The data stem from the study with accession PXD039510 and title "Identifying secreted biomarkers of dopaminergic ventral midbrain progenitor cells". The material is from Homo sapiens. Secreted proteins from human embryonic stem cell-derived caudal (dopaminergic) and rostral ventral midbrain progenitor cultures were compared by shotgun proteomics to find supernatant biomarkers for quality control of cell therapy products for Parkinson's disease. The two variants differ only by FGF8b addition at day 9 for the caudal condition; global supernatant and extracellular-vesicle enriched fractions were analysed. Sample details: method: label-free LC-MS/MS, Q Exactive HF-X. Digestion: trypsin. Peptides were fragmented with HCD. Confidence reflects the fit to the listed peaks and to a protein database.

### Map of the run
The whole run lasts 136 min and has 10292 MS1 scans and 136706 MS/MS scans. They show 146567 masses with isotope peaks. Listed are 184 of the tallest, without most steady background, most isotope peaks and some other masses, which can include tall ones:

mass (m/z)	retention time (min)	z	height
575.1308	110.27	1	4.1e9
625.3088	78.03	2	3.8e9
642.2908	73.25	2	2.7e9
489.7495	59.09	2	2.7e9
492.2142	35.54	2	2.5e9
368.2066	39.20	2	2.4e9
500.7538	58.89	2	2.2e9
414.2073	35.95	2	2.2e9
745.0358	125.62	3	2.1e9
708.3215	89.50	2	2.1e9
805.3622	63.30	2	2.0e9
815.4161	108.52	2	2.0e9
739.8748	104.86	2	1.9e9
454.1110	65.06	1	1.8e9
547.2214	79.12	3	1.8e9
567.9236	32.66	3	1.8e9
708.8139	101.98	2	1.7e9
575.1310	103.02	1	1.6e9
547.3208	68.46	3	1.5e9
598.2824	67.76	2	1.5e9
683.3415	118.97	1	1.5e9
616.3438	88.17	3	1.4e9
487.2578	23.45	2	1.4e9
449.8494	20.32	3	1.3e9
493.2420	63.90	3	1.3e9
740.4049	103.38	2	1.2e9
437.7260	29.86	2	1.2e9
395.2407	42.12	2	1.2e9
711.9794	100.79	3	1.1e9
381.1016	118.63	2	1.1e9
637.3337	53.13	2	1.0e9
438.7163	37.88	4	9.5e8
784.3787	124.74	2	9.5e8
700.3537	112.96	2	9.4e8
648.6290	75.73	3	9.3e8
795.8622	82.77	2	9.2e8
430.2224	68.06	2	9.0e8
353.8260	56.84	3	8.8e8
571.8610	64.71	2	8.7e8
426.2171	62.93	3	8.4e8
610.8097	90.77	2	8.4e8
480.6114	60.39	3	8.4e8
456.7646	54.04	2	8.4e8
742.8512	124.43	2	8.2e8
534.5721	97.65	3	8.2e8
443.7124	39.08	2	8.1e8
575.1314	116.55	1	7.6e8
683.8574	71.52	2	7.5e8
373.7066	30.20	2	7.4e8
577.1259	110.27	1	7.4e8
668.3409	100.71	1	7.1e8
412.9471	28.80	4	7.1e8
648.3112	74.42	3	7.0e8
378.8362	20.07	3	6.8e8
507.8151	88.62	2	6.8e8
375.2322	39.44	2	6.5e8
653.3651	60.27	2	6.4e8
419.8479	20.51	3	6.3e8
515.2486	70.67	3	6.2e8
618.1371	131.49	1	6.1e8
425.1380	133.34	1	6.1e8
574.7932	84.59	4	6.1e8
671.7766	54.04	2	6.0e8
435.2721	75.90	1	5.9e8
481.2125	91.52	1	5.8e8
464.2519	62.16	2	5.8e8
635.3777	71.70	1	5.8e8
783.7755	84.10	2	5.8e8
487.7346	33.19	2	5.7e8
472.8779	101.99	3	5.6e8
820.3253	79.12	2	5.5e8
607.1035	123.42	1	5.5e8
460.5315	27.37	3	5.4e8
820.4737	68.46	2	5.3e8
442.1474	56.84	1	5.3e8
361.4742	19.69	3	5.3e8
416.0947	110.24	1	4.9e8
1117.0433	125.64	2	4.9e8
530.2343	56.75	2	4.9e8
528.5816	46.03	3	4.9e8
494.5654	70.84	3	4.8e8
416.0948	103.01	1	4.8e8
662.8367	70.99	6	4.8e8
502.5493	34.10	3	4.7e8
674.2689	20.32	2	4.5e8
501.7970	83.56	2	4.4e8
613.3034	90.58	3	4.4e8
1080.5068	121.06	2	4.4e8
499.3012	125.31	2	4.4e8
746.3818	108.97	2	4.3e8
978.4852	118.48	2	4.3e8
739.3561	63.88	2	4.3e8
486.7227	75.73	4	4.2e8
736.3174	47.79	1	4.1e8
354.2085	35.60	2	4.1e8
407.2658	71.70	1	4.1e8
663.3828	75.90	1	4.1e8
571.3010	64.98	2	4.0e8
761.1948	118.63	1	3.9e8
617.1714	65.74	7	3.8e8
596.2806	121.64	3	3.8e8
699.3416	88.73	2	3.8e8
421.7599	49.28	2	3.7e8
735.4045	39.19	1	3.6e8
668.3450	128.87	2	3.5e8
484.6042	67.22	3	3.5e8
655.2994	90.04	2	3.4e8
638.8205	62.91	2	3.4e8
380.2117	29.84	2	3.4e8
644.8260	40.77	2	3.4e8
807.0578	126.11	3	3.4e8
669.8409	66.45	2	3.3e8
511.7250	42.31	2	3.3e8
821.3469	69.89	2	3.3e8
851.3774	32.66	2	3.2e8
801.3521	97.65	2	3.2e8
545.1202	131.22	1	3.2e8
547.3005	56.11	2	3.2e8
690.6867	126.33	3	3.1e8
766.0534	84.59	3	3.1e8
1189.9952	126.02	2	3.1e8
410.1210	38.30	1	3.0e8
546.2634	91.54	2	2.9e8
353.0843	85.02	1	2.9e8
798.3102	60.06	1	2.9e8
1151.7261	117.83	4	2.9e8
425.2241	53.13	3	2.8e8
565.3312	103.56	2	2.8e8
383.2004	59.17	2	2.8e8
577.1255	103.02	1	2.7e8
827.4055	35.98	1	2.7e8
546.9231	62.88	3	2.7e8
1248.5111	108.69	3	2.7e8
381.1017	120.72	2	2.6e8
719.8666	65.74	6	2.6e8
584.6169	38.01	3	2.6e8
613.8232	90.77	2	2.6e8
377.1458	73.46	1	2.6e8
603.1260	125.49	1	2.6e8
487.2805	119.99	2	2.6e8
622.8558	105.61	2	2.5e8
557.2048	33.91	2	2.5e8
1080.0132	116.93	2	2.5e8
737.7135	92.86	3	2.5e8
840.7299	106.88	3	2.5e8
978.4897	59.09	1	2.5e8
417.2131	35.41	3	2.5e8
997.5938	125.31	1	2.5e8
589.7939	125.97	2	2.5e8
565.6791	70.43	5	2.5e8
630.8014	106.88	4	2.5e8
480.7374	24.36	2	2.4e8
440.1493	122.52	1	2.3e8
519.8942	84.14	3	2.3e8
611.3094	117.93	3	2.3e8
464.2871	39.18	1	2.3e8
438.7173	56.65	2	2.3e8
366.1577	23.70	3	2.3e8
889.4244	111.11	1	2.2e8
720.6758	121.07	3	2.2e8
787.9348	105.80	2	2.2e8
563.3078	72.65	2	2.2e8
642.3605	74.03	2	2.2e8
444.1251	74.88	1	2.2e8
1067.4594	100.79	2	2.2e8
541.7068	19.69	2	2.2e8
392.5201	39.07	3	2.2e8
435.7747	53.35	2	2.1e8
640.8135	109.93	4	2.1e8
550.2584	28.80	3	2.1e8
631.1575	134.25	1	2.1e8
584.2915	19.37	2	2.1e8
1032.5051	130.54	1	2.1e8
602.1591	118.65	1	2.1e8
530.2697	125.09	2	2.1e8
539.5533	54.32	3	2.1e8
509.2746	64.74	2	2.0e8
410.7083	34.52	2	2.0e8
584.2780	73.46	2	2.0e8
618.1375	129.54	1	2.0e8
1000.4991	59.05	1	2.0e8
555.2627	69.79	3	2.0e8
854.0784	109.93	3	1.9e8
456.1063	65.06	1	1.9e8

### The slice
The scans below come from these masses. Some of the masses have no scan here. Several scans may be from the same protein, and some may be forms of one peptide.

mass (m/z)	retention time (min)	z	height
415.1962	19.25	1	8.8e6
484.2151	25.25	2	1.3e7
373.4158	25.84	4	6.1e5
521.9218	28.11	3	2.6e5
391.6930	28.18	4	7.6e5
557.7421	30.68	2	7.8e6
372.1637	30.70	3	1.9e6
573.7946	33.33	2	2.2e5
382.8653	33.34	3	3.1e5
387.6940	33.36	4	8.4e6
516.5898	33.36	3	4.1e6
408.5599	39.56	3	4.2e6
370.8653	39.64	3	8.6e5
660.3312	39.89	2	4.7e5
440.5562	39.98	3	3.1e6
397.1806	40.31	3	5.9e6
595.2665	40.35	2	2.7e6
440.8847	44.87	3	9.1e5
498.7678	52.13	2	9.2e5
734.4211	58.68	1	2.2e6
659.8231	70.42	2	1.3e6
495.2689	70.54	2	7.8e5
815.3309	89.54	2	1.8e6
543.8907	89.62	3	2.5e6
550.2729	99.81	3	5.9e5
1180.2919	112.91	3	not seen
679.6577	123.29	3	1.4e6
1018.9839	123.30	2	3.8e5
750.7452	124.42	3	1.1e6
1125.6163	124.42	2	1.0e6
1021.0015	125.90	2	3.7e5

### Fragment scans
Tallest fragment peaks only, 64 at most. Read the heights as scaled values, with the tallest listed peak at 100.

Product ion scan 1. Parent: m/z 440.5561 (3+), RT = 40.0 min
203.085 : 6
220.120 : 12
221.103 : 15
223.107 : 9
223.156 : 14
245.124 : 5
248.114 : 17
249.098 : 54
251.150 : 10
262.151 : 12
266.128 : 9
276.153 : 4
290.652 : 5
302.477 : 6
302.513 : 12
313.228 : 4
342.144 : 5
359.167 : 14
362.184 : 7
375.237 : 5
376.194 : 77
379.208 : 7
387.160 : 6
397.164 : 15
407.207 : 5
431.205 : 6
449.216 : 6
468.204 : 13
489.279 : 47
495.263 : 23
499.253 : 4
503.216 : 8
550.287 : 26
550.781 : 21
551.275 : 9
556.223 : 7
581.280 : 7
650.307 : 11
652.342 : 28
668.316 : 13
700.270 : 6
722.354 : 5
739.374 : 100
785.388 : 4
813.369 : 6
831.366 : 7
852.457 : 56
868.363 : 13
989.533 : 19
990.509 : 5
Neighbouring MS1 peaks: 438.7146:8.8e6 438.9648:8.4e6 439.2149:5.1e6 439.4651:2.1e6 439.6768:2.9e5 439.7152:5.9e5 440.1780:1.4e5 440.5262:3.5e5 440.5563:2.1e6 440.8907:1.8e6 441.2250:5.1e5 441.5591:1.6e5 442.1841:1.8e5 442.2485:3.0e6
Proposed peptide: AMQHISYLNSR
Reliability: 99%
Peak assignments:
203.085 : 6 [b2]
220.120 : 12 [?]
221.103 : 15 [?]
223.107 : 9 [?]
223.156 : 14 [int. HI-CO]
245.124 : 5 [y2-NH3]
248.114 : 17 [?]
249.098 : 54 [?]
251.150 : 10 [int. HI]
262.151 : 12 [y2]
266.128 : 9 [?]
276.153 : 4 [?]
290.652 : 5 [?]
302.477 : 6 [?]
302.513 : 12 [?]
313.228 : 4 [?]
342.144 : 5 [?]
359.167 : 14 [y3-NH3]
362.184 : 7 [?]
375.237 : 5 [?]
376.194 : 77 [y3]
379.208 : 7 [int. QHI]
387.160 : 6 [?]
397.164 : 15 [int. MQH]
407.207 : 5 [?]
431.205 : 6 [?]
449.216 : 6 [?]
468.204 : 13 [b4]
489.279 : 47 [y4]
495.263 : 23 [y8 2+]
499.253 : 4 [?]
503.216 : 8 [?]
550.287 : 26 [y9-H2O 2+]
550.781 : 21 [y9-NH3 2+]
551.275 : 9 [?]
556.223 : 7 [?]
581.280 : 7 [?]
650.307 : 11 [b6-H2O]
652.342 : 28 [y5]
668.316 : 13 [b6]
700.270 : 6 [?]
722.354 : 5 [y6-NH3]
739.374 : 100 [y6]
785.388 : 4 [?]
813.369 : 6 [b7-H2O]
831.366 : 7 [?]
852.457 : 56 [y7]
868.363 : 13 [?]
989.533 : 19 [?]
990.509 : 5 [?]

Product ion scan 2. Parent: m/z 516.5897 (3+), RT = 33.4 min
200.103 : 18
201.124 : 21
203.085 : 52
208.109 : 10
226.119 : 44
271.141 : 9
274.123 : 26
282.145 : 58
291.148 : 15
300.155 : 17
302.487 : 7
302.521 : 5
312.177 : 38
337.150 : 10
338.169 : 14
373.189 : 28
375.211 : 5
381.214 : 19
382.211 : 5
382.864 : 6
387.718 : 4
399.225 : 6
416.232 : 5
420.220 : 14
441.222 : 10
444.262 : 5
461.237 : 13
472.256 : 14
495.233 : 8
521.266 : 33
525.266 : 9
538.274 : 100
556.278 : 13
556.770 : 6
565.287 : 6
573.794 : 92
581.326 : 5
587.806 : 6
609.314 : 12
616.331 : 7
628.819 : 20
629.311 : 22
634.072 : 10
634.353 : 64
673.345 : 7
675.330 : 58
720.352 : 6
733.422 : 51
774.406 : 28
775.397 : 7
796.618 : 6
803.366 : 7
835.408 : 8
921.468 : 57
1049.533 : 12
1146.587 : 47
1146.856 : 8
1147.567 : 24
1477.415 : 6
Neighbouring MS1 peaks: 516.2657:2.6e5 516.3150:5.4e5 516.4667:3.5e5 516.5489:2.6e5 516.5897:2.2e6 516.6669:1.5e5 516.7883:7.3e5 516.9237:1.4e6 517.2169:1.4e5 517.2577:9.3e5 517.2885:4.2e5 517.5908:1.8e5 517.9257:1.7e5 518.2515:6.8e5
Proposed peptide: MAAQPQFVHPEHR
Reliability: 99%
Peak assignments:
200.103 : 18 [int. AQ]
201.124 : 21 [?]
203.085 : 52 [b2]
208.109 : 10 [?]
226.119 : 44 [int. QP]
271.141 : 9 [int. AAQ]
274.123 : 26 [b3]
282.145 : 58 [?]
291.148 : 15 [?]
300.155 : 17 [?]
302.487 : 7 [?]
302.521 : 5 [?]
312.177 : 38 [y2]
337.150 : 10 [?]
338.169 : 14 [y5 2+]
373.189 : 28 [int. PQF]
375.211 : 5 [?]
381.214 : 19 [?]
382.211 : 5 [?]
382.864 : 6 [?]
387.718 : 4 [?]
399.225 : 6 [?]
416.232 : 5 [?]
420.220 : 14 [?]
441.222 : 10 [y3]
444.262 : 5 [?]
461.237 : 13 [y7 2+]
472.256 : 14 [int. PQFV]
495.233 : 8 [?]
521.266 : 33 [?]
525.266 : 9 [y8 2+]
538.274 : 100 [y4]
556.278 : 13 [?]
556.770 : 6 [?]
565.287 : 6 [y9-NH3 2+]
573.794 : 92 [y9 2+]
581.326 : 5 [?]
587.806 : 6 [?]
609.314 : 12 [int. PQFVH]
616.331 : 7 [?]
628.819 : 20 [y10-H2O 2+]
629.311 : 22 [y10-NH3 2+]
634.072 : 10 [?]
634.353 : 64 [?]
673.345 : 7 [y11 2+]
675.330 : 58 [y5]
720.352 : 6 [?]
733.422 : 51 [?]
774.406 : 28 [y6]
775.397 : 7 [?]
796.618 : 6 [?]
803.366 : 7 [?]
835.408 : 8 [?]
921.468 : 57 [y7]
1049.533 : 12 [y8]
1146.587 : 47 [y9]
1146.856 : 8 [?]
1147.567 : 24 [?]
1477.415 : 6 [?]

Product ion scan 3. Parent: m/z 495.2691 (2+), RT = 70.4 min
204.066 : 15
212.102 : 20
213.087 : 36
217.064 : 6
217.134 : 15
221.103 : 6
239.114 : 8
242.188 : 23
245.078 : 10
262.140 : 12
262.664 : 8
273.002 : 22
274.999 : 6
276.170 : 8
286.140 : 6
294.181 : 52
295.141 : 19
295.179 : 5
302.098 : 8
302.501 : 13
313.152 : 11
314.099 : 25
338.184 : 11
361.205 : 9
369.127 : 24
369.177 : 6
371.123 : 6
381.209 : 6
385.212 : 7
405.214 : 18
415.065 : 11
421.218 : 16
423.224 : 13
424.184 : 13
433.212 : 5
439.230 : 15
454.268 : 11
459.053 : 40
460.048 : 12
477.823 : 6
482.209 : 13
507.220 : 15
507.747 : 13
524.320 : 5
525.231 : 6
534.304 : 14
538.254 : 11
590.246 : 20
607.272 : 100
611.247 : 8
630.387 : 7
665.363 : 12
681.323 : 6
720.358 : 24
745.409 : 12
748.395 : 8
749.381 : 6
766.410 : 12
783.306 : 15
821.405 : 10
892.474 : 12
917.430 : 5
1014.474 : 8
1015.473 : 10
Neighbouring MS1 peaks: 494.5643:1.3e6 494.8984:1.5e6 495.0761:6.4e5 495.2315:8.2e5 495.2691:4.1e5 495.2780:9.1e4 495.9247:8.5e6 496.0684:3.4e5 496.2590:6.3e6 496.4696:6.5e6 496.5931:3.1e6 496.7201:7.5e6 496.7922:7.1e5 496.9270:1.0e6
Proposed peptide: PFDAVVVDK
Reliability: 80%
Peak assignments:
204.066 : 15 [?]
212.102 : 20 [?]
213.087 : 36 [?]
217.064 : 6 [?]
217.134 : 15 [a2]
221.103 : 6 [?]
239.114 : 8 [?]
242.188 : 23 [?]
245.078 : 10 [?]
262.140 : 12 [y2]
262.664 : 8 [?]
273.002 : 22 [?]
274.999 : 6 [?]
276.170 : 8 [?]
286.140 : 6 [?]
294.181 : 52 [?]
295.141 : 19 [?]
295.179 : 5 [?]
302.098 : 8 [?]
302.501 : 13 [?]
313.152 : 11 [?]
314.099 : 25 [?]
338.184 : 11 [?]
361.205 : 9 [y3]
369.127 : 24 [?]
369.177 : 6 [?]
371.123 : 6 [?]
381.209 : 6 [?]
385.212 : 7 [?]
405.214 : 18 [?]
415.065 : 11 [?]
421.218 : 16 [?]
423.224 : 13 [?]
424.184 : 13 [?]
433.212 : 5 [?]
439.230 : 15 [?]
454.268 : 11 [?]
459.053 : 40 [?]
460.048 : 12 [?]
477.823 : 6 [?]
482.209 : 13 [?]
507.220 : 15 [?]
507.747 : 13 [?]
524.320 : 5 [?]
525.231 : 6 [?]
534.304 : 14 [?]
538.254 : 11 [?]
590.246 : 20 [?]
607.272 : 100 [?]
611.247 : 8 [?]
630.387 : 7 [y6]
665.363 : 12 [?]
681.323 : 6 [?]
720.358 : 24 [?]
745.409 : 12 [y7]
748.395 : 8 [?]
749.381 : 6 [?]
766.410 : 12 [?]
783.306 : 15 [?]
821.405 : 10 [?]
892.474 : 12 [y8]
917.430 : 5 [?]
1014.474 : 8 [?]
1015.473 : 10 [?]

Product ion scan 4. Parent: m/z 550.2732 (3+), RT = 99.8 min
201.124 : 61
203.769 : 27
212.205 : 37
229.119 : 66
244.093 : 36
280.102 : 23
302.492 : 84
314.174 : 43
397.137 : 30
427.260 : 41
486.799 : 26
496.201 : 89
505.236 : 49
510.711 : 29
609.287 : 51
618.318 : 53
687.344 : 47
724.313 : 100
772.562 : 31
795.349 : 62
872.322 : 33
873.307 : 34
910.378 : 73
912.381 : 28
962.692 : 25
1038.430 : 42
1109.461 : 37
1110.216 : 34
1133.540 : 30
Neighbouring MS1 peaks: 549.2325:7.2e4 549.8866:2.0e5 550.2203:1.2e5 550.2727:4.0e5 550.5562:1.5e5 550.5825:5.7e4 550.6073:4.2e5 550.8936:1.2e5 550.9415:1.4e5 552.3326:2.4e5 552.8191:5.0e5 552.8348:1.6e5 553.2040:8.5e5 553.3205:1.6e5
Proposed peptide: VVDLLAQDADIVC[+119.0041]R
Reliability: 90%
Peak assignments:
201.124 : 61 [int. DL-CO]
203.769 : 27 [?]
212.205 : 37 [?]
229.119 : 66 [int. DL]
244.093 : 36 [int. QD]
280.102 : 23 [?]
302.492 : 84 [?]
314.174 : 43 [b3]
397.137 : 30 [y2]
427.260 : 41 [b4]
486.799 : 26 [?]
496.201 : 89 [y3]
505.236 : 49 [?]
510.711 : 29 [y8-H2O 2+]
609.287 : 51 [y4]
618.318 : 53 [?]
687.344 : 47 [?]
724.313 : 100 [y5]
772.562 : 31 [?]
795.349 : 62 [y6]
872.322 : 33 [?]
873.307 : 34 [?]
910.378 : 73 [y7]
912.381 : 28 [?]
962.692 : 25 [?]
1038.430 : 42 [y8]
1109.461 : 37 [y9]
1110.216 : 34 [?]
1133.540 : 30 [?]

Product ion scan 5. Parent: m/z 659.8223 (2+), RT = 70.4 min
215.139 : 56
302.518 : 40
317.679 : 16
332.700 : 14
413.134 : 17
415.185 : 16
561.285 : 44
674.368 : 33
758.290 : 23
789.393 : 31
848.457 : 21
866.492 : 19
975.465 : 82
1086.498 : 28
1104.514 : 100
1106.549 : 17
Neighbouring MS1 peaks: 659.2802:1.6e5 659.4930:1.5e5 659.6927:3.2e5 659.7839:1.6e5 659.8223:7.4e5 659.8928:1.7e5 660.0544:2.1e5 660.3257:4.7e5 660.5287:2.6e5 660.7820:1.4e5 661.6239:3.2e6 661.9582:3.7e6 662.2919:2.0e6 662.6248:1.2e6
Proposed peptide: TLEGEDLGELDK
Reliability: 90%
Peak assignments:
215.139 : 56 [b2]
302.518 : 40 [?]
317.679 : 16 [?]
332.700 : 14 [?]
413.134 : 17 [?]
415.185 : 16 [int. GEDL]
561.285 : 44 [y5]
674.368 : 33 [y6]
758.290 : 23 [?]
789.393 : 31 [y7]
848.457 : 21 [?]
866.492 : 19 [?]
975.465 : 82 [y9]
1086.498 : 28 [y10-H2O]
1104.514 : 100 [y10]
1106.549 : 17 [?]

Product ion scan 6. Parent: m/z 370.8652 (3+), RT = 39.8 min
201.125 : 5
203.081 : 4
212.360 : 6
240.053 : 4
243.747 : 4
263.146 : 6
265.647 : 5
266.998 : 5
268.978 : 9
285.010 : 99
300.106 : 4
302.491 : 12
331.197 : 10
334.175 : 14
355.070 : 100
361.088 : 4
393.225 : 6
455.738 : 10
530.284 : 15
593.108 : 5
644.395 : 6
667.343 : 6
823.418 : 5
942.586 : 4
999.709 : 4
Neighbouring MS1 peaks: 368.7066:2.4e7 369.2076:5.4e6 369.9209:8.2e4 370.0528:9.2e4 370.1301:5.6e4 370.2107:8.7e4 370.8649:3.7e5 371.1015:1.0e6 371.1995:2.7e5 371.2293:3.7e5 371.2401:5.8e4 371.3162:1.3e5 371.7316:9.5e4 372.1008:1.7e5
Proposed peptide: SLSGVHHFAR
Reliability: 99%
Peak assignments:
201.125 : 5 [b2]
203.081 : 4 [?]
212.360 : 6 [?]
240.053 : 4 [?]
243.747 : 4 [?]
263.146 : 6 [?]
265.647 : 5 [y4 2+]
266.998 : 5 [?]
268.978 : 9 [?]
285.010 : 99 [?]
300.106 : 4 [?]
302.491 : 12 [?]
331.197 : 10 [?]
334.175 : 14 [y5 2+]
355.070 : 100 [?]
361.088 : 4 [?]
393.225 : 6 [y3]
455.738 : 10 [y8 2+]
530.284 : 15 [y4]
593.108 : 5 [?]
644.395 : 6 [?]
667.343 : 6 [y5]
823.418 : 5 [?]
942.586 : 4 [?]
999.709 : 4 [?]

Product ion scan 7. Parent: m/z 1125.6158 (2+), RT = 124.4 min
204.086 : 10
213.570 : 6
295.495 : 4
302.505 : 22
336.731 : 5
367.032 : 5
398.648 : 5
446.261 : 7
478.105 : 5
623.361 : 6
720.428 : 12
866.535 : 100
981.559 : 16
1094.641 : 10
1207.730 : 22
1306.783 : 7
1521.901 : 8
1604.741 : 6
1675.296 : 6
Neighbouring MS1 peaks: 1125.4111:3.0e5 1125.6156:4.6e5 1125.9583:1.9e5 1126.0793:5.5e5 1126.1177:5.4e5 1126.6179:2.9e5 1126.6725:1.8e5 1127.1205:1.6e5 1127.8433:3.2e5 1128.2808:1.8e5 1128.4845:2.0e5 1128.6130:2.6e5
Proposed peptide: GIVTENDNTVLLDPPLIALDK
Reliability: 90%
Peak assignments:
204.086 : 10 [?]
213.570 : 6 [?]
295.495 : 4 [?]
302.505 : 22 [?]
336.731 : 5 [?]
367.032 : 5 [?]
398.648 : 5 [?]
446.261 : 7 [y4]
478.105 : 5 [?]
623.361 : 6 [?]
720.428 : 12 [?]
866.535 : 100 [y8]
981.559 : 16 [y9]
1094.641 : 10 [y10]
1207.730 : 22 [y11]
1306.783 : 7 [y12]
1521.901 : 8 [y14]
1604.741 : 6 [?]
1675.296 : 6 [?]

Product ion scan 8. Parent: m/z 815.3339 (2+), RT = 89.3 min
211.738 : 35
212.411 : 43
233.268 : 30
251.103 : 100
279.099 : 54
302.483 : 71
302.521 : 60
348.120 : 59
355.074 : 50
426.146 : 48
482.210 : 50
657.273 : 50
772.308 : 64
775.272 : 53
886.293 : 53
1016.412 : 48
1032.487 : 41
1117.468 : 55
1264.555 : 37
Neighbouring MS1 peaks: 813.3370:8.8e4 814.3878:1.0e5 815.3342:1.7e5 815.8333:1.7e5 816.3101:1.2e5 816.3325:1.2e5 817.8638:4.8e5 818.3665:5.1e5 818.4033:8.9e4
Proposed peptide: DYSFTIQAYDC[+119.0041]GK
Reliability: 90%
Peak assignments:
211.738 : 35 [?]
212.411 : 43 [?]
233.268 : 30 [?]
251.103 : 100 [a2]
279.099 : 54 [b2]
302.483 : 71 [?]
302.521 : 60 [?]
348.120 : 59 [b3-H2O]
355.074 : 50 [?]
426.146 : 48 [y3]
482.210 : 50 [?]
657.273 : 50 [?]
772.308 : 64 [?]
775.272 : 53 [y6]
886.293 : 53 [y7-NH3]
1016.412 : 48 [y8]
1032.487 : 41 [?]
1117.468 : 55 [y9]
1264.555 : 37 [y10]

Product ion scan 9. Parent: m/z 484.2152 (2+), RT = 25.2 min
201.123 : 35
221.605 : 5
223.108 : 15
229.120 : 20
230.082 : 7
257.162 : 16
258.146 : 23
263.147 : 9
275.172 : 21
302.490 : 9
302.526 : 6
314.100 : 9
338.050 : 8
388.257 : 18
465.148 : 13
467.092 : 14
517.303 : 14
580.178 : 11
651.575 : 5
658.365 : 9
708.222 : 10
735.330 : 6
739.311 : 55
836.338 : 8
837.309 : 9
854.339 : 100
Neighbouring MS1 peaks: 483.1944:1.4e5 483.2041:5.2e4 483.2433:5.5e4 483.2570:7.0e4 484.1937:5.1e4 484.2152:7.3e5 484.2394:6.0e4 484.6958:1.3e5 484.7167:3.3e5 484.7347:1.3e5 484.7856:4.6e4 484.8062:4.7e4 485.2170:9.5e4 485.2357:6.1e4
Proposed peptide: LDC[+119.0041]ELQK
Reliability: 90%
Peak assignments:
201.123 : 35 [a2]
221.605 : 5 [?]
223.108 : 15 [?]
229.120 : 20 [b2]
230.082 : 7 [?]
257.162 : 16 [y2-H2O]
258.146 : 23 [y2-NH3]
263.147 : 9 [?]
275.172 : 21 [y2]
302.490 : 9 [?]
302.526 : 6 [?]
314.100 : 9 [?]
338.050 : 8 [int. DC[+119.0041]]
388.257 : 18 [y3]
465.148 : 13 [int. C[+119.0041]EL]
467.092 : 14 [int. DC[+119.0041]E]
517.303 : 14 [y4]
580.178 : 11 [b4]
651.575 : 5 [?]
658.365 : 9 [?]
708.222 : 10 [?]
735.330 : 6 [?]
739.311 : 55 [y5]
836.338 : 8 [y6-H2O]
837.309 : 9 [y6-NH3]
854.339 : 100 [y6]

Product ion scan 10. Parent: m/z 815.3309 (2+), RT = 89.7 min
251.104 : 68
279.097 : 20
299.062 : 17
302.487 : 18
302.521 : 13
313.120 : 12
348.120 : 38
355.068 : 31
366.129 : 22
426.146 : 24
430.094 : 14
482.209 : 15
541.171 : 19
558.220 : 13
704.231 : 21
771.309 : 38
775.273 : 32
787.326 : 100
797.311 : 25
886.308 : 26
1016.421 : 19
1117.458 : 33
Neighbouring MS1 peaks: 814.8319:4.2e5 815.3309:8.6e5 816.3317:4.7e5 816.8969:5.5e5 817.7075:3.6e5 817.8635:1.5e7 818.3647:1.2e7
The same precursor as scan 8 and at about the same time. Shared peaks include that scan's b2, y3, y6, y8 and y9.
Proposed peptide: DYSFTIQAYDC[+119.0041]GK
Reliability: 90%
Peak assignments:
251.104 : 68 [a2]
279.097 : 20 [b2]
299.062 : 17 [?]
302.487 : 18 [?]
302.521 : 13 [?]
313.120 : 12 [?]
348.120 : 38 [b3-H2O]
355.068 : 31 [?]
366.129 : 22 [b3]
426.146 : 24 [y3]
430.094 : 14 [?]
482.209 : 15 [?]
541.171 : 19 [y4]
558.220 : 13 [?]
704.231 : 21 [y5]
771.309 : 38 [?]
775.273 : 32 [y6]
787.326 : 100 [?]
797.311 : 25 [?]
886.308 : 26 [y7-NH3]
1016.421 : 19 [y8]
1117.458 : 33 [y9]

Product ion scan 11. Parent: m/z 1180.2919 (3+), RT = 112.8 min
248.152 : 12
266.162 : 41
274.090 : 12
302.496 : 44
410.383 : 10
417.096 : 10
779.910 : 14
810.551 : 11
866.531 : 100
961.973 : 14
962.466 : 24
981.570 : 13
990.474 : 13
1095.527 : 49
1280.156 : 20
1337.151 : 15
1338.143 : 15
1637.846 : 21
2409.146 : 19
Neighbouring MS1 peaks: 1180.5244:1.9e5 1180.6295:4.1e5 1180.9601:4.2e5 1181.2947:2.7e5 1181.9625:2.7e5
Proposed peptide: HKPWLEPTYHGIVTENDNTVLLDPPLIALDK
Reliability: 60%
Peak assignments:
248.152 : 12 [b2-H2O]
266.162 : 41 [b2]
274.090 : 12 [?]
302.496 : 44 [?]
410.383 : 10 [?]
417.096 : 10 [?]
779.910 : 14 [b13 2+]
810.551 : 11 [?]
866.531 : 100 [y8]
961.973 : 14 [?]
962.466 : 24 [?]
981.570 : 13 [y9]
990.474 : 13 [?]
1095.527 : 49 [?]
1280.156 : 20 [?]
1337.151 : 15 [b23 2+]
1338.143 : 15 [?]
1637.846 : 21 [?]
2409.146 : 19 [?]

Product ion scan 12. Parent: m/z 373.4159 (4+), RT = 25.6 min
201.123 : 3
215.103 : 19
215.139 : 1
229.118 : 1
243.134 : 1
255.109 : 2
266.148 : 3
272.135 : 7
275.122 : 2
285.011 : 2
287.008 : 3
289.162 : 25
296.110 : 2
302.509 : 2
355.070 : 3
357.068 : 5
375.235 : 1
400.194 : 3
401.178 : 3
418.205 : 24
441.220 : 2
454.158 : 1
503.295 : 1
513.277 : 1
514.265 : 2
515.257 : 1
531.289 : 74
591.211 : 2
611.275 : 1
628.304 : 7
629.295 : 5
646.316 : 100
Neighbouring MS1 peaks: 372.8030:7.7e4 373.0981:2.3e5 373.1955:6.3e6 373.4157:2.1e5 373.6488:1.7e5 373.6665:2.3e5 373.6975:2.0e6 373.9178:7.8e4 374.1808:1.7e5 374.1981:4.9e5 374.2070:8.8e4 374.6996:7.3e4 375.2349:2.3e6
Proposed peptide: not identified

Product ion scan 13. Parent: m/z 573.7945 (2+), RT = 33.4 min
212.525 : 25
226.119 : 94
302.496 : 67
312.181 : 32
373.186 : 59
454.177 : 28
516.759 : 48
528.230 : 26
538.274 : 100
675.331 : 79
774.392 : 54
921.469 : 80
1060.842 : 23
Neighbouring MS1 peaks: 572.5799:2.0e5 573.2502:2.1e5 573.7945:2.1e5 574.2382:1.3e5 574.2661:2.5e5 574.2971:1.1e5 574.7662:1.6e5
Compared with scan 2, this peptide measures about 401.17 Da lighter. The peaks in common include scan 2's y2, y4, y5, y6 and y7.
Proposed peptide: PQFVHPEHR
Reliability: 99%
Peak assignments:
212.525 : 25 [?]
226.119 : 94 [b2]
302.496 : 67 [?]
312.181 : 32 [y2]
373.186 : 59 [b3]
454.177 : 28 [?]
516.759 : 48 [y8-NH3 2+]
528.230 : 26 [?]
538.274 : 100 [y4]
675.331 : 79 [y5]
774.392 : 54 [y6]
921.469 : 80 [y7]
1060.842 : 23 [?]

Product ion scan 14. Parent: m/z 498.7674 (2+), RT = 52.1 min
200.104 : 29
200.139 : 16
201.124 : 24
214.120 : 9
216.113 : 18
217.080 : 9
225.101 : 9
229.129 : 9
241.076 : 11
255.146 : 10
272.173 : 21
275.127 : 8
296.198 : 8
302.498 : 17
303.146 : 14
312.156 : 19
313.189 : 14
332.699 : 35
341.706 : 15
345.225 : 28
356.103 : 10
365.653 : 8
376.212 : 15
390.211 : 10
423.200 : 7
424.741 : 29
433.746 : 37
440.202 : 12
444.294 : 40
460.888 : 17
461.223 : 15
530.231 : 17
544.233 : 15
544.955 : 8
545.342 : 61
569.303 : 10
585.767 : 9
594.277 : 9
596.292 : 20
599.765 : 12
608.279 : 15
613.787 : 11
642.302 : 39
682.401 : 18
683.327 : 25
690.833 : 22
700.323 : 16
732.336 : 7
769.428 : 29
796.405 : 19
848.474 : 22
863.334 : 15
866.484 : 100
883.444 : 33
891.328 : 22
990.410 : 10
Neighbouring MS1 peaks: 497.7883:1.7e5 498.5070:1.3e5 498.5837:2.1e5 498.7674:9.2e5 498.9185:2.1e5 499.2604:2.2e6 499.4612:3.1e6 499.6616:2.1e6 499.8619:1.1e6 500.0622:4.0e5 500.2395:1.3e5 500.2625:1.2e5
Proposed peptide: ISLSGVHHF
Reliability: 90%
Peak assignments:
200.104 : 29 [?]
200.139 : 16 [?]
201.124 : 24 [b2]
214.120 : 9 [?]
216.113 : 18 [?]
217.080 : 9 [?]
225.101 : 9 [?]
229.129 : 9 [?]
241.076 : 11 [?]
255.146 : 10 [?]
272.173 : 21 [?]
275.127 : 8 [?]
296.198 : 8 [b3-H2O]
302.498 : 17 [?]
303.146 : 14 [y2]
312.156 : 19 [?]
313.189 : 14 [?]
332.699 : 35 [?]
341.706 : 15 [?]
345.225 : 28 [?]
356.103 : 10 [?]
365.653 : 8 [?]
376.212 : 15 [?]
390.211 : 10 [?]
423.200 : 7 [?]
424.741 : 29 [?]
433.746 : 37 [?]
440.202 : 12 [y3]
444.294 : 40 [?]
460.888 : 17 [?]
461.223 : 15 [?]
530.231 : 17 [?]
544.233 : 15 [?]
544.955 : 8 [?]
545.342 : 61 [?]
569.303 : 10 [?]
585.767 : 9 [?]
594.277 : 9 [?]
596.292 : 20 [y5]
599.765 : 12 [?]
608.279 : 15 [?]
613.787 : 11 [?]
642.302 : 39 [?]
682.401 : 18 [?]
683.327 : 25 [y6]
690.833 : 22 [?]
700.323 : 16 [?]
732.336 : 7 [?]
769.428 : 29 [?]
796.405 : 19 [y7]
848.474 : 22 [?]
863.334 : 15 [?]
866.484 : 100 [?]
883.444 : 33 [y8]
891.328 : 22 [?]
990.410 : 10 [?]

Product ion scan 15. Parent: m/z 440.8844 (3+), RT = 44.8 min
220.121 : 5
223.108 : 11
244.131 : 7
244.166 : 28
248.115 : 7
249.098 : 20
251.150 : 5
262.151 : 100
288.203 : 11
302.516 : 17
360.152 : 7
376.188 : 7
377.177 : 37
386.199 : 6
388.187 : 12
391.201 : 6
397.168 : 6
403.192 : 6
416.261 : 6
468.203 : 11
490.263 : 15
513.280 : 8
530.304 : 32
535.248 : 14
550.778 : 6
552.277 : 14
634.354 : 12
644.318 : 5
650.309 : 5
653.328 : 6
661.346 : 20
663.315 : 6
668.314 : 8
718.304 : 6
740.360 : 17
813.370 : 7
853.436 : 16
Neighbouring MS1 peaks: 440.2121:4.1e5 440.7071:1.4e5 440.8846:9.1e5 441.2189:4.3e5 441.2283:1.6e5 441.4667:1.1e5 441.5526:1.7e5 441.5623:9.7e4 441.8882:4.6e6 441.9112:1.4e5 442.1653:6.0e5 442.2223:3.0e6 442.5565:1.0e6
Compared with scan 1, the neutral mass is about 0.98 Da heavier. Recurring here: that scan's b4, b6 and y2. Shifted by that mass: that scan's y3 to 377.177, y4 to 490.263, y5 to 653.328, y6 to 740.360, y7 to 853.436.
Proposed peptide: AMQHISYLN[+0.9840]SR
Reliability: 99%
Peak assignments:
220.121 : 5 [?]
223.108 : 11 [?]
244.131 : 7 [?]
244.166 : 28 [?]
248.115 : 7 [?]
249.098 : 20 [?]
251.150 : 5 [int. HI]
262.151 : 100 [y2]
288.203 : 11 [?]
302.516 : 17 [?]
360.152 : 7 [y3-NH3]
376.188 : 7 [?]
377.177 : 37 [y3]
386.199 : 6 [?]
388.187 : 12 [?]
391.201 : 6 [?]
397.168 : 6 [int. MQH]
403.192 : 6 [?]
416.261 : 6 [?]
468.203 : 11 [b4]
490.263 : 15 [y4]
513.280 : 8 [?]
530.304 : 32 [?]
535.248 : 14 [?]
550.778 : 6 [y9-H2O 2+]
552.277 : 14 [?]
634.354 : 12 [?]
644.318 : 5 [?]
650.309 : 5 [b6-H2O]
653.328 : 6 [y5]
661.346 : 20 [?]
663.315 : 6 [?]
668.314 : 8 [b6]
718.304 : 6 [?]
740.360 : 17 [y6]
813.370 : 7 [b7-H2O]
853.436 : 16 [y7]

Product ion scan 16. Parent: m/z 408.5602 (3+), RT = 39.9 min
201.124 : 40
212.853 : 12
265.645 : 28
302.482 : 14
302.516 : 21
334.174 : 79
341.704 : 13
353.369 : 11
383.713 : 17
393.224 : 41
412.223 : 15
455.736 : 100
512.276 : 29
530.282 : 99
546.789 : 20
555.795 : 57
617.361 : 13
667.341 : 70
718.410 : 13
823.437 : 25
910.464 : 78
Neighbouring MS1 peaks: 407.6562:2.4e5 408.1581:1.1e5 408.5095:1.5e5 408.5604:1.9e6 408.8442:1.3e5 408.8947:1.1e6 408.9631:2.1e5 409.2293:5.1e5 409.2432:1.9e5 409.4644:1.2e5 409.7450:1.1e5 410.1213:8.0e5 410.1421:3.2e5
Relative to scan 6, the neutral mass is about 113.09 Da heavier. Recurring here: scan 6's y3, y4, y4 2+, y5, y5 2+ and y8 2+.
Proposed peptide: ISLSGVHHFAR
Reliability: 99%
Peak assignments:
201.124 : 40 [b2]
212.853 : 12 [?]
265.645 : 28 [y4 2+]
302.482 : 14 [?]
302.516 : 21 [?]
334.174 : 79 [y5 2+]
341.704 : 13 [?]
353.369 : 11 [?]
383.713 : 17 [y6 2+]
393.224 : 41 [y3]
412.223 : 15 [y7 2+]
455.736 : 100 [y8 2+]
512.276 : 29 [y9 2+]
530.282 : 99 [y4]
546.789 : 20 [y10-H2O 2+]
555.795 : 57 [y10 2+]
617.361 : 13 [?]
667.341 : 70 [y5]
718.410 : 13 [?]
823.437 : 25 [y7]
910.464 : 78 [y8]

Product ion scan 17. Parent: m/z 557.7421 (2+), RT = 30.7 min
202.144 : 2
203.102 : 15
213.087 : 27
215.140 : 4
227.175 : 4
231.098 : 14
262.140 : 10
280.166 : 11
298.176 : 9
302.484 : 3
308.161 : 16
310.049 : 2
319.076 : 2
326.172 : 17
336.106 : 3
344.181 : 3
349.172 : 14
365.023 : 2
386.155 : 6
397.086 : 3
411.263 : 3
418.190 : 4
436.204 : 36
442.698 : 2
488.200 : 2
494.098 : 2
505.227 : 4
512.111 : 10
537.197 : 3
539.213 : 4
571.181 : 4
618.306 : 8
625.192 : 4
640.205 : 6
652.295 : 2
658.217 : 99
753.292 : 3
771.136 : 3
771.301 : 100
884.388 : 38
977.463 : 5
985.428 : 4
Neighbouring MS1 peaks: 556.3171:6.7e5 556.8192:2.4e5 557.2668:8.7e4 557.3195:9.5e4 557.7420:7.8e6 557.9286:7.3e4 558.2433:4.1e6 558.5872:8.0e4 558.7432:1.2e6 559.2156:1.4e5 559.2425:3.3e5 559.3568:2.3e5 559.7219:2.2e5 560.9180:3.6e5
Proposed peptide: ETILC[+119.0041]SSDK
Reliability: 90%
Peak assignments:
202.144 : 2 [?]
203.102 : 15 [a2]
213.087 : 27 [b2-H2O]
215.140 : 4 [int. TI]
227.175 : 4 [int. IL]
231.098 : 14 [b2]
262.140 : 10 [y2]
280.166 : 11 [?]
298.176 : 9 [?]
302.484 : 3 [?]
308.161 : 16 [?]
310.049 : 2 [?]
319.076 : 2 [?]
326.172 : 17 [b3-H2O]
336.106 : 3 [int. LC[+119.0041]]
344.181 : 3 [b3]
349.172 : 14 [y3]
365.023 : 2 [?]
386.155 : 6 [y6 2+]
397.086 : 3 [int. C[+119.0041]SS]
411.263 : 3 [?]
418.190 : 4 [y4-H2O]
436.204 : 36 [y4]
442.698 : 2 [y7 2+]
488.200 : 2 [?]
494.098 : 2 [?]
505.227 : 4 [?]
512.111 : 10 [int. C[+119.0041]SSD]
537.197 : 3 [?]
539.213 : 4 [?]
571.181 : 4 [?]
618.306 : 8 [?]
625.192 : 4 [?]
640.205 : 6 [y5-H2O]
652.295 : 2 [?]
658.217 : 99 [y5]
753.292 : 3 [y6-H2O]
771.136 : 3 [?]
771.301 : 100 [y6]
884.388 : 38 [y7]
977.463 : 5 [?]
985.428 : 4 [y8]

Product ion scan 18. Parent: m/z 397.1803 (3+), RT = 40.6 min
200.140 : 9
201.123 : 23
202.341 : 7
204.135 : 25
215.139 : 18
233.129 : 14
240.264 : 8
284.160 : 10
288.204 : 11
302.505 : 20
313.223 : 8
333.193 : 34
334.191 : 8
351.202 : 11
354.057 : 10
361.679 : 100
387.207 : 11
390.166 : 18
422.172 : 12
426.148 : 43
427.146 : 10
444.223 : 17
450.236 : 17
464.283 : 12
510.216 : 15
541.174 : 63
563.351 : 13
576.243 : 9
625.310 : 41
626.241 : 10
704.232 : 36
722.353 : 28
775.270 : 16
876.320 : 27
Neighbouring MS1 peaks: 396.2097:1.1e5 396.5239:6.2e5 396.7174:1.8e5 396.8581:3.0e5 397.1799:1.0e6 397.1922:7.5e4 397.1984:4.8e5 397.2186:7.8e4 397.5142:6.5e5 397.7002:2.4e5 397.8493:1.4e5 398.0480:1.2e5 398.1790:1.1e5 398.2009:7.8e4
Proposed peptide: LTVTAYDC[+119.0041]GK
Reliability: 90%
Peak assignments:
200.140 : 9 [?]
201.123 : 23 [?]
202.341 : 7 [?]
204.135 : 25 [y2]
215.139 : 18 [b2]
233.129 : 14 [?]
240.264 : 8 [?]
284.160 : 10 [?]
288.204 : 11 [?]
302.505 : 20 [?]
313.223 : 8 [?]
333.193 : 34 [?]
334.191 : 8 [?]
351.202 : 11 [?]
354.057 : 10 [?]
361.679 : 100 [?]
387.207 : 11 [?]
390.166 : 18 [?]
422.172 : 12 [?]
426.148 : 43 [y3]
427.146 : 10 [?]
444.223 : 17 [?]
450.236 : 17 [?]
464.283 : 12 [?]
510.216 : 15 [?]
541.174 : 63 [y4]
563.351 : 13 [?]
576.243 : 9 [?]
625.310 : 41 [?]
626.241 : 10 [?]
704.232 : 36 [y5]
722.353 : 28 [?]
775.270 : 16 [y6]
876.320 : 27 [y7]

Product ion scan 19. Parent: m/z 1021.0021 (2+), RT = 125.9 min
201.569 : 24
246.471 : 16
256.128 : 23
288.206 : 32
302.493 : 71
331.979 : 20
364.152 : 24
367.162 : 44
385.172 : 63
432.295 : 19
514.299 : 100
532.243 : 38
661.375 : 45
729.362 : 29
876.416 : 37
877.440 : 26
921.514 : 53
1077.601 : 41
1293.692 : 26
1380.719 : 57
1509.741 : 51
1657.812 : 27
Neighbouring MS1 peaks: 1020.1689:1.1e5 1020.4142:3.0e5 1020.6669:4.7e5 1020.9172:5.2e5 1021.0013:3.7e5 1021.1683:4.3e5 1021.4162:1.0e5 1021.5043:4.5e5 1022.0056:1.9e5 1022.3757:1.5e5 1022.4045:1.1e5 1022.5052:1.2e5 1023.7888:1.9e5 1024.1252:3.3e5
Proposed peptide: [+26.0157]-AASEFESSEGVFLFPELR
Reliability: 90%
Peak assignments:
201.569 : 24 [?]
246.471 : 16 [?]
256.128 : 23 [b3]
288.206 : 32 [y2]
302.493 : 71 [?]
331.979 : 20 [?]
364.152 : 24 [int. SEF]
367.162 : 44 [b4-H2O]
385.172 : 63 [b4]
432.295 : 19 [?]
514.299 : 100 [y4]
532.243 : 38 [b5]
661.375 : 45 [y5]
729.362 : 29 [?]
876.416 : 37 [?]
877.440 : 26 [?]
921.514 : 53 [y7]
1077.601 : 41 [y9]
1293.692 : 26 [y11]
1380.719 : 57 [y12]
1509.741 : 51 [y13]
1657.812 : 27 [?]

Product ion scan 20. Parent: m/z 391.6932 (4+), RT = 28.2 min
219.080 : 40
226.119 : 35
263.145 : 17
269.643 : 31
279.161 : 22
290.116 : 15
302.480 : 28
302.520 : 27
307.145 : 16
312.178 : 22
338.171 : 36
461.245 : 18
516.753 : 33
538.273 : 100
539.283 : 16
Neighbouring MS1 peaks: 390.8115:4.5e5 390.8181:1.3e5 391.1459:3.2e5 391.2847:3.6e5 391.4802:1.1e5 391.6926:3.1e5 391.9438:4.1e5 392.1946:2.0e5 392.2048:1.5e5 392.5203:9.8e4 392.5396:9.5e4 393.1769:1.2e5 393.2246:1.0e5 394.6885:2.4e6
Compared with scan 2, the neutral mass is about 16.00 Da heavier. The peaks in common include that scan's y2, y4, y5 2+ and y7 2+. Moved by the same mass: scan 2's b2 to 219.080, b3 to 290.116.
Proposed peptide: M[+15.9949]AAQPQFVHPEHR
Reliability: 98%
Peak assignments:
219.080 : 40 [b2]
226.119 : 35 [b3-CH4SO]
263.145 : 17 [?]
269.643 : 31 [y4 2+]
279.161 : 22 [?]
290.116 : 15 [b3]
302.480 : 28 [?]
302.520 : 27 [?]
307.145 : 16 [?]
312.178 : 22 [y2]
338.171 : 36 [y5 2+]
461.245 : 18 [y7 2+]
516.753 : 33 [y8-NH3 2+]
538.273 : 100 [y4]
539.283 : 16 [?]

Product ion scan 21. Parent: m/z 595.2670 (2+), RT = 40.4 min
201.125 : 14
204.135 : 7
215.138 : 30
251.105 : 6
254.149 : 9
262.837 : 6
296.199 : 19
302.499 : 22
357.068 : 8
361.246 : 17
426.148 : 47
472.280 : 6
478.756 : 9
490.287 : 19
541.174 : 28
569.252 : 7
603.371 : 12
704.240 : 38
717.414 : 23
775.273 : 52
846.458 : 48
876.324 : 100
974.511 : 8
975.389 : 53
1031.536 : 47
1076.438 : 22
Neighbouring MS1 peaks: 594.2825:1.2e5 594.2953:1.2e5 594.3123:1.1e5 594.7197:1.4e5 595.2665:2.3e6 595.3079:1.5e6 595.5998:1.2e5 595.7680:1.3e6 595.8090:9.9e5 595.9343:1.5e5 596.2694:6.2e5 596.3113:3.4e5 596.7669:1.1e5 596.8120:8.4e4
The same neutral mass as scan 18, at another charge and at about the same time. Shared peaks include scan 18's b2, y2, y3, y4, y5, y6 and y7.
Proposed peptide: LTVTAYDC[+119.0041]GK
Reliability: 90%
Peak assignments:
201.125 : 14 [int. TV]
204.135 : 7 [y2]
215.138 : 30 [b2]
251.105 : 6 [?]
254.149 : 9 [?]
262.837 : 6 [?]
296.199 : 19 [b3-H2O]
302.499 : 22 [?]
357.068 : 8 [?]
361.246 : 17 [?]
426.148 : 47 [y3]
472.280 : 6 [?]
478.756 : 9 [?]
490.287 : 19 [?]
541.174 : 28 [y4]
569.252 : 7 [?]
603.371 : 12 [?]
704.240 : 38 [y5]
717.414 : 23 [?]
775.273 : 52 [y6]
846.458 : 48 [?]
876.324 : 100 [y7]
974.511 : 8 [?]
975.389 : 53 [y8]
1031.536 : 47 [?]
1076.438 : 22 [y9]

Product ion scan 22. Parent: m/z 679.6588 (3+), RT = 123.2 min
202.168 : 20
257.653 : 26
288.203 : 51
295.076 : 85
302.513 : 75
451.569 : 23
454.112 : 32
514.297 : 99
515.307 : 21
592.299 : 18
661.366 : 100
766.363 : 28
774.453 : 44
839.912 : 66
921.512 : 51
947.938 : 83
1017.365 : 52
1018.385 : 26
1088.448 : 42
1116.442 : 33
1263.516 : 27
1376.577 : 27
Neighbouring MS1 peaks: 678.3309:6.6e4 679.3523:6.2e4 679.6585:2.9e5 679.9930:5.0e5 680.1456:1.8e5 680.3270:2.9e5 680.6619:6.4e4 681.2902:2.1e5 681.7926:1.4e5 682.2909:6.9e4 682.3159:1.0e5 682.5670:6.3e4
Relative to scan 19, the neutral mass is about 4.04 Da lighter. Recurring here: scan 19's y2, y4, y5 and y7.
Proposed peptide: AASEFESSEGVFLFPELR, carrying a sodium ion in place of a proton (+21.982 Da) at an undetermined site
Reliability: 90%
Peak assignments:
202.168 : 20 [?]
257.653 : 26 [y4 2+]
288.203 : 51 [y2]
295.076 : 85 [?]
302.513 : 75 [?]
451.569 : 23 [?]
454.112 : 32 [?]
514.297 : 99 [y4]
515.307 : 21 [?]
592.299 : 18 [?]
661.366 : 100 [y5]
766.363 : 28 [y13 2+]
774.453 : 44 [y6]
839.912 : 66 [y14 2+]
921.512 : 51 [y7]
947.938 : 83 [y16 2+]
1017.365 : 52 [b10]
1018.385 : 26 [?]
1088.448 : 42 [a11]
1116.442 : 33 [b11]
1263.516 : 27 [b12]
1376.577 : 27 [b13]

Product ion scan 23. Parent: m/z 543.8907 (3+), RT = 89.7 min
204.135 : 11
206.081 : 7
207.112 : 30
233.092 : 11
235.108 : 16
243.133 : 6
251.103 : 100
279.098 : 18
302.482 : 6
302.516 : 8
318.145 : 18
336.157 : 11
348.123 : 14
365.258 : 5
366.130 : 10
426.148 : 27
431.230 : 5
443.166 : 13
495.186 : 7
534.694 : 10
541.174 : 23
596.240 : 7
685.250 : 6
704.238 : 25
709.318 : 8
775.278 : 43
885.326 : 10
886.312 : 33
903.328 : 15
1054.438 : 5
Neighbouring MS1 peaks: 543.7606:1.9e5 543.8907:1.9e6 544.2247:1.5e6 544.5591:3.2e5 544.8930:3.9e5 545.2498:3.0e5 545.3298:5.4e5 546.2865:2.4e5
Same neutral mass as scan 8, at another charge and at about the same time. Shared peaks include scan 8's b2, y3 and y6.
Proposed peptide: DYSFTIQAYDC[+119.0041]GK
Reliability: 90%
Peak assignments:
204.135 : 11 [y2]
206.081 : 7 [?]
207.112 : 30 [int. SF-CO]
233.092 : 11 [?]
235.108 : 16 [int. SF]
243.133 : 6 [?]
251.103 : 100 [a2]
279.098 : 18 [b2]
302.482 : 6 [?]
302.516 : 8 [?]
318.145 : 18 [int. SFT-H2O]
336.157 : 11 [int. SFT]
348.123 : 14 [b3-H2O]
365.258 : 5 [?]
366.130 : 10 [b3]
426.148 : 27 [y3]
431.230 : 5 [?]
443.166 : 13 [y7-H2O 2+]
495.186 : 7 [b4-H2O]
534.694 : 10 [?]
541.174 : 23 [y4]
596.240 : 7 [b5-H2O]
685.250 : 6 [?]
704.238 : 25 [y5]
709.318 : 8 [b6-H2O]
775.278 : 43 [y6]
885.326 : 10 [y7-H2O]
886.312 : 33 [y7-NH3]
903.328 : 15 [y7]
1054.438 : 5 [?]

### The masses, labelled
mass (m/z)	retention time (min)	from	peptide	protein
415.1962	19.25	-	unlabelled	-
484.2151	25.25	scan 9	LDC[+119.0041]ELQK	CLSTN1 (or a close relative)
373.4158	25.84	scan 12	unlabelled	-
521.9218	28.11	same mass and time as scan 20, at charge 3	M[+15.9949]AAQPQFVHPEHR	CLSTN1
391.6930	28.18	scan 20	M[+15.9949]AAQPQFVHPEHR	CLSTN1
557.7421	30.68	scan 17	ETILC[+119.0041]SSDK	CLSTN1
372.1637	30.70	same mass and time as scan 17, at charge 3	ETILC[+119.0041]SSDK	CLSTN1
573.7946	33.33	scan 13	PQFVHPEHR	CLSTN1
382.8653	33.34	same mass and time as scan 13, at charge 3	PQFVHPEHR	CLSTN1
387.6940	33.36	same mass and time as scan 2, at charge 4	MAAQPQFVHPEHR	CLSTN1
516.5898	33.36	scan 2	MAAQPQFVHPEHR	CLSTN1
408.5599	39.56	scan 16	ISLSGVHHFAR	CLSTN1
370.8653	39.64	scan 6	SLSGVHHFAR	CLSTN1
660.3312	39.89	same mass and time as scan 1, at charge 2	AMQHISYLNSR	CLSTN1
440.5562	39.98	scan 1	AMQHISYLNSR	CLSTN1
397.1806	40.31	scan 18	LTVTAYDC[+119.0041]GK	CLSTN1
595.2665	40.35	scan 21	LTVTAYDC[+119.0041]GK	CLSTN1
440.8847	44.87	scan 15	AMQHISYLN[+0.9840]SR	CLSTN1
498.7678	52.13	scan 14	ISLSGVHHF	CLSTN1
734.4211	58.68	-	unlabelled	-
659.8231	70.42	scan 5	TLEGEDLGELDK	CLSTN1
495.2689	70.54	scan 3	PFDAVVVDK (uncertain)	CLSTN1, if the peptide is right
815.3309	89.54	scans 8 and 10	DYSFTIQAYDC[+119.0041]GK	CLSTN1
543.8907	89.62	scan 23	DYSFTIQAYDC[+119.0041]GK	CLSTN1
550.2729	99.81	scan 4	VVDLLAQDADIVC[+119.0041]R	ADSS2
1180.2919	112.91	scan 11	HKPWLEPTYHGIVTENDNTVLLDPPLIALDK (uncertain)	CLSTN1, if the peptide is right
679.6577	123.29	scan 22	AASEFESSEGVFLFPELR, carrying a sodium ion in place of a proton (+21.982 Da) at an undetermined site	CLSTN1
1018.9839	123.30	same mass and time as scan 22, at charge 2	AASEFESSEGVFLFPELR + a sodium ion in place of a proton (+21.982 Da) (site open)	CLSTN1
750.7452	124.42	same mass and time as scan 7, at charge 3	GIVTENDNTVLLDPPLIALDK	CLSTN1
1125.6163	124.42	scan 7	GIVTENDNTVLLDPPLIALDK	CLSTN1
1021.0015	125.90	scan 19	[+26.0157]-AASEFESSEGVFLFPELR	CLSTN1

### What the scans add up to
- Scans 1, 2, 5, 6, 7, 8, 9, 10, 13, 14, 15, 16, 17, 18, 19, 20, 21, 22 and 23: 13 peptides of Calsyntenin-1 (CLSTN1, O94985). These scans cover residues 44-64, 116-135, 235-244, 402-410, 589-611, 655-683 and 825-837 of its 981 residues. 1 of the peptides could also come from a close relative. Scans 3 and 11 may belong here too.